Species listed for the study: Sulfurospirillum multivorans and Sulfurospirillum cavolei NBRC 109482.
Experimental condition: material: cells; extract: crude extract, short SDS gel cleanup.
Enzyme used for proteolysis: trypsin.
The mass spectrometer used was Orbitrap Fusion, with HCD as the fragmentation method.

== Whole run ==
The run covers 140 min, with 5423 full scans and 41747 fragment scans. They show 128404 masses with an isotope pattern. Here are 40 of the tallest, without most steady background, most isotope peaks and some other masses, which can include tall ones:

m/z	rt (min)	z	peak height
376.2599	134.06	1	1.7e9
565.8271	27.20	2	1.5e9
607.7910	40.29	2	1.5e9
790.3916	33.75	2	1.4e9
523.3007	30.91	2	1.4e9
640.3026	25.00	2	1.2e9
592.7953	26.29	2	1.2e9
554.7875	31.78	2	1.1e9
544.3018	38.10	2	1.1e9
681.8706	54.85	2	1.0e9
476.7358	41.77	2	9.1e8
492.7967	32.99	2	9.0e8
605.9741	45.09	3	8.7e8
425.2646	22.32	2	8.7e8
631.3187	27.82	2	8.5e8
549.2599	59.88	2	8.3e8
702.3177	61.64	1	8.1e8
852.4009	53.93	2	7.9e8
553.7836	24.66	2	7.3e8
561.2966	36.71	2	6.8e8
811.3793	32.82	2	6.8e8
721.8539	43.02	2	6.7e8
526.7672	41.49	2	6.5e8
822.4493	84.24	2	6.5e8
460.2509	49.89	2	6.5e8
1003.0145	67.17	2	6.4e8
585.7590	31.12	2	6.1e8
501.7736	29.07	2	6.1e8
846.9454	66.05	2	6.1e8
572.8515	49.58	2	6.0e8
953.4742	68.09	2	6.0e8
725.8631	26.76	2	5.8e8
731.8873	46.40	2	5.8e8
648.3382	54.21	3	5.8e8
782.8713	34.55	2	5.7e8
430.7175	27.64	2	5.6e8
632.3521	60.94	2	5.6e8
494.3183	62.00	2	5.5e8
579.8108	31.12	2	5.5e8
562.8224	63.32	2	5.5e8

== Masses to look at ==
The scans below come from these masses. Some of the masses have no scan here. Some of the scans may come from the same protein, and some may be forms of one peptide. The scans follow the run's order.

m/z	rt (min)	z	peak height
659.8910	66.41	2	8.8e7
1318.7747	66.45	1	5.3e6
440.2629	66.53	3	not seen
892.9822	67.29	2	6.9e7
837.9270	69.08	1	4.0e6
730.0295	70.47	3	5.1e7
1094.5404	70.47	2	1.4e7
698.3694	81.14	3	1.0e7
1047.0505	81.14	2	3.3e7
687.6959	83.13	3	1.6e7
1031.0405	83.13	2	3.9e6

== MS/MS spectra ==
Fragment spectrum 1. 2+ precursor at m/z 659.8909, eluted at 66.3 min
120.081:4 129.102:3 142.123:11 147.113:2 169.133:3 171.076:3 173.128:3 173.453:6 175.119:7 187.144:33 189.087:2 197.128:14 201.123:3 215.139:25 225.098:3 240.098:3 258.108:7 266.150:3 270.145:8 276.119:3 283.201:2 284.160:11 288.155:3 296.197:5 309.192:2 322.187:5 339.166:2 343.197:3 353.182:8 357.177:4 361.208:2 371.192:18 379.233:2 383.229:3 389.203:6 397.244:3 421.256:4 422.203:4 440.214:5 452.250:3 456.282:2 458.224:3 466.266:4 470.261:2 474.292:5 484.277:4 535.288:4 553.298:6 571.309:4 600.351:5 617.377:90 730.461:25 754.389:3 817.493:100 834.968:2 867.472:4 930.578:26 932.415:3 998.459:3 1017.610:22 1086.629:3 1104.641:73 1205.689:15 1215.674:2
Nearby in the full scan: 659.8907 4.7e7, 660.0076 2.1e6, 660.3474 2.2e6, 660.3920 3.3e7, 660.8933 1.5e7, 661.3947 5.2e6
Best match: ITSSLSLPVVFR (secure)
Source protein: D-lactate dehydrogenase (cytochrome) (SMUL_0787, A0AA86DYV9)
Ions assigned:
* 817.493 = y7
* 617.377 = y5
* 1104.641 = y10
* 187.144 = a2
* 930.578 = y8
* 730.461 = y6
* 215.139 = b2
* 1017.610 = y9
* 371.192 = b4-H2O
* 1205.689 = y11
* 197.128 = b2-H2O
* 284.160 = b3-H2O
* 270.145 = int. SSL-H2O
* 175.119 = y1
* 258.108 = int. TSS-H2O
* 389.203 = b4
* 296.197 = int. PVV
* 322.187 = y2
* 600.351 = y5-NH3
* 120.081 = Imm-F
* 484.277 = b5-H2O
* 571.309 = b6-H2O
* 421.256 = y3
* 1086.629 = y10-H2O
* 201.123 = int. SL
* 173.128 = int. SL-CO
* 288.155 = int. SSL
* 397.244 = int. SLPV
* 171.076 = int. TS-H2O
* 276.119 = int. TSS
* 361.208 = a4
* 189.087 = int. TS

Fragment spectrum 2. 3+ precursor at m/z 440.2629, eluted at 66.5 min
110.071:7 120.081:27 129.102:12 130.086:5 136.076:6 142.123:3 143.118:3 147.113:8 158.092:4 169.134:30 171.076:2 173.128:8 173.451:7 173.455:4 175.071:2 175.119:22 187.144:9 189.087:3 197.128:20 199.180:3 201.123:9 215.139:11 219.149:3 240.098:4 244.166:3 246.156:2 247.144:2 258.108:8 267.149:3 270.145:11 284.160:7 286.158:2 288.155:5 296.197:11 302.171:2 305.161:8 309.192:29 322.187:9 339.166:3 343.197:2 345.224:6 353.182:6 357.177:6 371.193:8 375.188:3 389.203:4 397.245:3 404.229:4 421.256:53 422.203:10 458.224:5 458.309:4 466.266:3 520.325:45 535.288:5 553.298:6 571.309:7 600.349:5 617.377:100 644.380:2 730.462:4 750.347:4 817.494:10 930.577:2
Same neutral mass as scan 1, at another charge and at about the same time. Shared peaks include scan 1's b4, y1, y2, y3, y5, y6, y7 and y8.
Best match: ITSSLSLPVVFR (secure)
Source protein: D-lactate dehydrogenase (cytochrome) (SMUL_0787, A0AA86DYV9)
Ions assigned:
* 617.377 = y5
* 421.256 = y3
* 520.325 = y4
* 309.192 = y5²⁺
* 120.081 = Imm-F
* 175.119 = y1
* 197.128 = b2-H2O
* 296.197 = int. PVV
* 270.145 = int. SSL-H2O
* 215.139 = b2
* 817.494 = y7
* 322.187 = y2
* 201.123 = int. SL
* 187.144 = a2
* 305.161 = y2-NH3
* 371.193 = b4-H2O
* 173.128 = int. SL-CO
* 284.160 = b3-H2O
* 571.309 = b6-H2O
* 288.155 = int. SSL
* 600.349 = y5-NH3
* 404.229 = y3-NH3
* 389.203 = b4
* 730.462 = y6
* 158.092 = y1-NH3
* 219.149 = int. VF-CO
* 397.245 = int. SLPV
* 375.188 = int. SSLS
* 189.087 = int. TS
* 171.076 = int. TS-H2O
* 247.144 = int. VF
* 930.577 = y8
* 302.171 = b3
* 175.071 = int. SS

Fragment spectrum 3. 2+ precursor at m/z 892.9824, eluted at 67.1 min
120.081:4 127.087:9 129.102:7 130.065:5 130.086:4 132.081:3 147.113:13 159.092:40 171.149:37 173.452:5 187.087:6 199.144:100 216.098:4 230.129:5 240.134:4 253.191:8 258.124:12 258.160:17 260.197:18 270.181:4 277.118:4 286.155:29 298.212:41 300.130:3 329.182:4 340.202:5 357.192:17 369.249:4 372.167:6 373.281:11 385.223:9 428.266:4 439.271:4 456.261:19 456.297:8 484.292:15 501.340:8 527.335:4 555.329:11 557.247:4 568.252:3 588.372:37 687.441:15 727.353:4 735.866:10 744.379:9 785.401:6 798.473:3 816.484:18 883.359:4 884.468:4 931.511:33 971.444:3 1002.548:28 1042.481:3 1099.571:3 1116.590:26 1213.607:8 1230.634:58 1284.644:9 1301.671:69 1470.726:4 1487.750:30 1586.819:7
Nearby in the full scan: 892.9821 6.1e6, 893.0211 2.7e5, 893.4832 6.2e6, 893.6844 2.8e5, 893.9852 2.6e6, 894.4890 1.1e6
Best match: VVVWANNADEVSQILK (secure)
Source protein: D-lactate dehydrogenase (cytochrome) (SMUL_0787, A0AA86DYV9)
Ions assigned:
* 199.144 = b2
* 1301.671 = y12
* 1230.634 = y11
* 298.212 = b3
* 159.092 = Imm-W
* 171.149 = a2
* 588.372 = y5
* 931.511 = y8
* 1487.750 = y13
* 286.155 = int. VW
* 1002.548 = y9
* 1116.590 = y10
* 456.261 = int. VVWA
* 260.197 = y2
* 816.484 = y7
* 357.192 = int. VWA
* 258.160 = int. VW-CO
* 484.292 = b4
* 687.441 = y6
* 147.113 = y1
* 258.124 = int. WA
* 373.281 = y3
* 555.329 = b5
* 735.866 = y13-NH3²⁺
* 385.223 = int. VVW
* 744.379 = y13²⁺
* 501.340 = y4
* 1213.607 = y11-NH3
* 456.297 = a4
* 1586.819 = y14
* 129.102 = y1-H2O
* 372.167 = int. WAN
* 785.401 = y14-NH3²⁺
* 230.129 = int. WA-CO
* 884.468 = p-NH3²⁺
* 329.182 = int. SQI
* 216.098 = int. SQ
* 130.086 = y1-NH3
* 1470.726 = y13-NH3
* 527.335 = a5
* 300.130 = int. ANN
* 798.473 = y7-H2O
* 1099.571 = y10-NH3

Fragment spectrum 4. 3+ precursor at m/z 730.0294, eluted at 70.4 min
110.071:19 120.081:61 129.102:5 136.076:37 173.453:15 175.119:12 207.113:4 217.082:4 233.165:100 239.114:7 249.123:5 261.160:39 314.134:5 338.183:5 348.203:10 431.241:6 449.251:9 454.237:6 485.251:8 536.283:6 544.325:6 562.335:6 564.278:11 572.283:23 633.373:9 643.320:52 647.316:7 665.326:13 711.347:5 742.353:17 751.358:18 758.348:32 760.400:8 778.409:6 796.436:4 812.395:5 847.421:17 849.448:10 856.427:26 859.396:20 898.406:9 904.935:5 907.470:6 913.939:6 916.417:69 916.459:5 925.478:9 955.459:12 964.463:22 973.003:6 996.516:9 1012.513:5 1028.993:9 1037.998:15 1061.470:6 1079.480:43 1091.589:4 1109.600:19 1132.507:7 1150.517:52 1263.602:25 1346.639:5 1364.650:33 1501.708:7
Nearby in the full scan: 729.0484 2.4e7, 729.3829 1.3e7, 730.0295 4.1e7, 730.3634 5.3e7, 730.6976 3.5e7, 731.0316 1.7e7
Best match: IFTDPLHTIAYGTDASFYR (secure)
Source protein: D-lactate dehydrogenase (cytochrome) (SMUL_0787, A0AA86DYV9)
Ions assigned:
* 233.165 = a2
* 916.417 = y8
* 120.081 = Imm-F
* 1150.517 = y10
* 643.320 = y5
* 1079.480 = y9
* 261.160 = b2
* 136.076 = Imm-Y
* 1364.650 = y12
* 758.348 = y6
* 856.427 = y15²⁺
* 1263.602 = y11
* 572.283 = y4
* 964.463 = y17²⁺
* 859.396 = y7
* 110.071 = Imm-H
* 1109.600 = b10
* 751.358 = y13²⁺
* 847.421 = y15-H2O²⁺
* 742.353 = y13-H2O²⁺
* 1037.998 = y18²⁺
* 955.459 = y17-H2O²⁺
* 175.119 = y1
* 348.203 = int. PLH
* 633.373 = int. PLHTIA
* 1028.993 = y18-H2O²⁺
* 925.478 = b8
* 449.251 = int. PLHT
* 898.406 = y8-H2O
* 485.251 = y3
* 1132.507 = y10-H2O
* 1501.708 = y13
* 239.114 = int. HT
* 907.470 = b8-H2O
* 1061.470 = y9-H2O
* 913.939 = y16²⁺
* 562.335 = int. PLHTI
* 454.237 = b8-H2O²⁺
* 904.935 = y16-H2O²⁺
* 1346.639 = y12-H2O
* 338.183 = y2
* 314.134 = int. TDP
* 249.123 = int. FT
* 1091.589 = b10-H2O
* 217.082 = int. TD

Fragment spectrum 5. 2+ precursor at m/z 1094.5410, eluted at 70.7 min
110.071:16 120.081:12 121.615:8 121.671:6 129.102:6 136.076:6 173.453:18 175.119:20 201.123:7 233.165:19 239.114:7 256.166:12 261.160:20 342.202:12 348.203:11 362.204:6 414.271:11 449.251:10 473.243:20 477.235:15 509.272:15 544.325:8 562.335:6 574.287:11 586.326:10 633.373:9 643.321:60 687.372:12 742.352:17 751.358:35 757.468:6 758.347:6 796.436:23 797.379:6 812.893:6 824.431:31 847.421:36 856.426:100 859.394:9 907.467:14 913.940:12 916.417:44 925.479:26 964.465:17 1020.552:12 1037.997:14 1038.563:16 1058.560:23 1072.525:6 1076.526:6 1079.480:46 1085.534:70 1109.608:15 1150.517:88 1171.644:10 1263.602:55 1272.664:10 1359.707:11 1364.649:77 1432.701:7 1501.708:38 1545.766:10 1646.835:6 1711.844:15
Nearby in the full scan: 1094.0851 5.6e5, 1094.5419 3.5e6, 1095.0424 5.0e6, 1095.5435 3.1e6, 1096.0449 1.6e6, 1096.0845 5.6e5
Same neutral mass as scan 4, at another charge and at about the same time. Shared peaks include that scan's y11, y12, y13, y13²⁺, y15²⁺, y16²⁺, y17²⁺ and y18²⁺.
Best match: IFTDPLHTIAYGTDASFYR (secure)
Source protein: D-lactate dehydrogenase (cytochrome) (SMUL_0787, A0AA86DYV9)
Ions assigned:
* 856.426 = y15²⁺
* 1150.517 = y10
* 1364.649 = y12
* 1085.534 = p-H2O²⁺
* 643.321 = y5
* 1263.602 = y11
* 1079.480 = y9
* 916.417 = y8
* 1501.708 = y13
* 847.421 = y15-H2O²⁺
* 751.358 = y13²⁺
* 824.431 = b7
* 925.479 = b8
* 796.436 = a7
* 261.160 = b2
* 175.119 = y1
* 233.165 = a2
* 742.352 = y13-H2O²⁺
* 964.465 = y17²⁺
* 1038.563 = b9
* 110.071 = Imm-H
* 1711.844 = y15
* 1109.608 = b10
* 477.235 = b4
* 907.467 = b8-H2O
* 1037.997 = y18²⁺
* 913.940 = y16²⁺
* 120.081 = Imm-F
* 1020.552 = b9-H2O
* 687.372 = b6
* 574.287 = b5
* 348.203 = int. PLH
* 1272.664 = b11
* 1545.766 = b14
* 449.251 = int. PLHT
* 859.394 = y7
* 633.373 = int. PLHTIA
* 239.114 = int. HT
* 562.335 = int. PLHTI
* 362.204 = b3
* 758.347 = y6
* 136.076 = Imm-Y

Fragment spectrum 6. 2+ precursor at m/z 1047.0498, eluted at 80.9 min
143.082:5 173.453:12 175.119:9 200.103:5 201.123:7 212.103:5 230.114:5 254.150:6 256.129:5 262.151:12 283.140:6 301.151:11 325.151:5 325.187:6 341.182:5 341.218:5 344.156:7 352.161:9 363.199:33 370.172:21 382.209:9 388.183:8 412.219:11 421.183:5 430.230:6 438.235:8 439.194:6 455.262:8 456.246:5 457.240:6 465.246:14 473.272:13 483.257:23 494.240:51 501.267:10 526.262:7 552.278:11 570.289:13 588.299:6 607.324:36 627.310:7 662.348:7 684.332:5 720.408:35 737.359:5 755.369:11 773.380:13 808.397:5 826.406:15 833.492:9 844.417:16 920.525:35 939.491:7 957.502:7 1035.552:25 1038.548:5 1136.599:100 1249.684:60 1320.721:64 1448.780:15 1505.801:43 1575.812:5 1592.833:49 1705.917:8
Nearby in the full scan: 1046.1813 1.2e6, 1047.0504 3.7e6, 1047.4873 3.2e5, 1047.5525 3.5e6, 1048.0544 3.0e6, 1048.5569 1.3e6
Best match: AAGTSLSGQAITDSILLMTSR (secure)
Source protein: D-lactate dehydrogenase (cytochrome) (SMUL_0787, A0AA86DYV9)
Ions assigned:
* 1136.599 = y10
* 1320.721 = y12
* 1249.684 = y11
* 494.240 = y4
* 1592.833 = y15
* 1505.801 = y14
* 607.324 = y5
* 720.408 = y6
* 920.525 = y8
* 363.199 = y3
* 1035.552 = y9
* 483.257 = b6-H2O
* 370.172 = b5-H2O
* 844.417 = b10
* 826.406 = b10-H2O
* 1448.780 = y13
* 773.380 = b9
* 570.289 = b7-H2O
* 473.272 = a6
* 262.151 = y2
* 301.151 = b4
* 755.369 = b9-H2O
* 501.267 = b6
* 833.492 = y7
* 175.119 = y1
* 1705.917 = y16
* 388.183 = b5
* 627.310 = b8-H2O
* 201.123 = int. SL
* 939.491 = b11-H2O
* 957.502 = b11
* 344.156 = int. SGQA
* 588.299 = b7
* 283.140 = b4-H2O
* 200.103 = b3
* 230.114 = int. AGT
* 212.103 = int. AGT-H2O
* 1575.812 = y15-NH3
* 143.082 = b2

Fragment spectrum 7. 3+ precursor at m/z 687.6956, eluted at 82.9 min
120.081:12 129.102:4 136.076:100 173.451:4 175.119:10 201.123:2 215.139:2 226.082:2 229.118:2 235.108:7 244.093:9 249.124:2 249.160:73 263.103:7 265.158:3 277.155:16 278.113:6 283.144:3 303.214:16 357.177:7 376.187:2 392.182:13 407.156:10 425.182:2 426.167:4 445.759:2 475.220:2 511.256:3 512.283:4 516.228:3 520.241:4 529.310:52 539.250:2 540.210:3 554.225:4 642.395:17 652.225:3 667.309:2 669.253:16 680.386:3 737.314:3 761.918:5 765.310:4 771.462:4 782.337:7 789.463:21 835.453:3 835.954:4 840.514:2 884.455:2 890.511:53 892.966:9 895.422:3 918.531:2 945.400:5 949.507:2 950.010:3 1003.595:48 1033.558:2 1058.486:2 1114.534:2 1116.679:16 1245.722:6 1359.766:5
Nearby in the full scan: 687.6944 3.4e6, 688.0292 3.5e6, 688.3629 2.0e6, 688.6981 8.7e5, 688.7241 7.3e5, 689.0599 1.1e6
Best match: YLDFYNEIITFIPEKR (secure)
Source protein: D-lactate dehydrogenase (cytochrome) (SMUL_0787, A0AA86DYV9)
Ions assigned:
* 136.076 = Imm-Y
* 249.160 = a2
* 890.511 = y7
* 529.310 = y4
* 1003.595 = y8
* 789.463 = y6
* 642.395 = y5
* 1116.679 = y9
* 277.155 = b2
* 303.214 = y2
* 392.182 = b3
* 120.081 = Imm-F
* 407.156 = int. YNE
* 175.119 = y1
* 892.966 = y14²⁺
* 244.093 = int. NE
* 235.108 = int. DF-CO
* 263.103 = int. DF
* 357.177 = int. NEI
* 278.113 = int. YN
* 1245.722 = y10
* 761.918 = y12²⁺
* 945.400 = b7
* 1359.766 = y11
* 554.225 = int. FYNE
* 426.167 = int. DFY
* 512.283 = y4-NH3
* 520.241 = int. YNEI
* 835.954 = y13²⁺ M+1
* 835.453 = y13²⁺
* 680.386 = y11²⁺
* 950.010 = y15²⁺ M+1
* 511.256 = a4
* 265.158 = y4²⁺
* 540.210 = int. DFYN
* 249.124 = int. TF
* 376.187 = int. LDF
* 201.123 = int. LD-CO
* 215.139 = int. IT
* 1058.486 = b8
* 445.759 = y7²⁺
* 884.455 = y14-NH3²⁺
* 949.507 = y15²⁺
* 539.250 = b4
* 229.118 = int. LD
* 425.182 = int. FYN
* 226.082 = int. NE-H2O

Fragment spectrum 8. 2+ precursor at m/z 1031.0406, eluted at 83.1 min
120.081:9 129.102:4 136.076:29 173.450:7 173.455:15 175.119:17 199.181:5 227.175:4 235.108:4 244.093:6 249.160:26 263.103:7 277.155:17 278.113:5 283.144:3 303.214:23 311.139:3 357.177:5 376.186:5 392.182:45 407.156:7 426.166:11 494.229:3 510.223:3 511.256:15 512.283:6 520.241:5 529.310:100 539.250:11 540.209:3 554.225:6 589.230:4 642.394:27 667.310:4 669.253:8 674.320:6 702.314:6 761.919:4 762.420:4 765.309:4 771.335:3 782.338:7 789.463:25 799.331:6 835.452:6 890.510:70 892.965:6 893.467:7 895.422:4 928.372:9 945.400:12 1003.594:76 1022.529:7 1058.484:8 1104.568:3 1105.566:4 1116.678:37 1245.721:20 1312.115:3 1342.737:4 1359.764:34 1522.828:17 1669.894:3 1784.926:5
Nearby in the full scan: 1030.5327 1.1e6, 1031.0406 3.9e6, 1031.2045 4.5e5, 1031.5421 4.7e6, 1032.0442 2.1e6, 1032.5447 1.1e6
The same neutral mass as scan 7, at another charge and at about the same time. Recurring here: that scan's y7, y8, y9, y10, y11, y12²⁺, y13²⁺ and y14²⁺.
Best match: YLDFYNEIITFIPEKR (secure)
Source protein: D-lactate dehydrogenase (cytochrome) (SMUL_0787, A0AA86DYV9)
Ions assigned:
* 529.310 = y4
* 1003.594 = y8
* 890.510 = y7
* 392.182 = b3
* 1116.678 = y9
* 1359.764 = y11
* 136.076 = Imm-Y
* 642.394 = y5
* 249.160 = a2
* 789.463 = y6
* 303.214 = y2
* 1245.721 = y10
* 277.155 = b2
* 175.119 = y1
* 1522.828 = y12
* 511.256 = a4
* 945.400 = b7
* 426.166 = int. DFY
* 539.250 = b4
* 928.372 = b7-NH3
* 120.081 = Imm-F
* 1058.484 = b8
* 263.103 = int. DF
* 1022.529 = p-NH3²⁺
* 893.467 = y14²⁺ M+1
* 407.156 = int. YNE
* 702.314 = b5
* 835.452 = y13²⁺
* 674.320 = a5
* 892.965 = y14²⁺
* 554.225 = int. FYNE
* 512.283 = y4-NH3
* 244.093 = int. NE
* 799.331 = b6-NH3
* 199.181 = int. II-CO
* 357.177 = int. NEI
* 520.241 = int. YNEI
* 278.113 = int. YN
* 1784.926 = y14
* 376.186 = int. LDF
* 235.108 = int. DF-CO
* 762.420 = y12²⁺ M+1
* 227.175 = int. II
* 761.919 = y12²⁺
* 1342.737 = y11-NH3
* 283.144 = int. FY-CO
* 1669.894 = y13
* 311.139 = int. FY
* 540.209 = int. DFYN

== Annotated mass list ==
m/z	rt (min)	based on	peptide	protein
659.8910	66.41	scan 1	ITSSLSLPVVFR	D-lactate dehydrogenase (cytochrome) (A0AA86DYV9)
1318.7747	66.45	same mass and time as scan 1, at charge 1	ITSSLSLPVVFR	D-lactate dehydrogenase (cytochrome) (A0AA86DYV9)
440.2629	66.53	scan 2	ITSSLSLPVVFR	D-lactate dehydrogenase (cytochrome) (A0AA86DYV9)
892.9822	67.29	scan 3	VVVWANNADEVSQILK	D-lactate dehydrogenase (cytochrome) (A0AA86DYV9)
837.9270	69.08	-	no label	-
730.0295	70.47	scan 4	IFTDPLHTIAYGTDASFYR	D-lactate dehydrogenase (cytochrome) (A0AA86DYV9)
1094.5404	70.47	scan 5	IFTDPLHTIAYGTDASFYR	D-lactate dehydrogenase (cytochrome) (A0AA86DYV9)
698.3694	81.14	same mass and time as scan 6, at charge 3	AAGTSLSGQAITDSILLMTSR	D-lactate dehydrogenase (cytochrome) (A0AA86DYV9)
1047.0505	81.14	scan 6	AAGTSLSGQAITDSILLMTSR	D-lactate dehydrogenase (cytochrome) (A0AA86DYV9)
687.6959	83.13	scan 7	YLDFYNEIITFIPEKR	D-lactate dehydrogenase (cytochrome) (A0AA86DYV9)
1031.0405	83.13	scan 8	YLDFYNEIITFIPEKR	D-lactate dehydrogenase (cytochrome) (A0AA86DYV9)

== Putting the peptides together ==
- Scans 1, 2, 3, 4, 5, 6, 7 and 8: 5 peptides of D-lactate dehydrogenase (cytochrome) (SMUL_0787, A0AA86DYV9). These scans cover residues 7-41 and 46-94 of its 941 residues.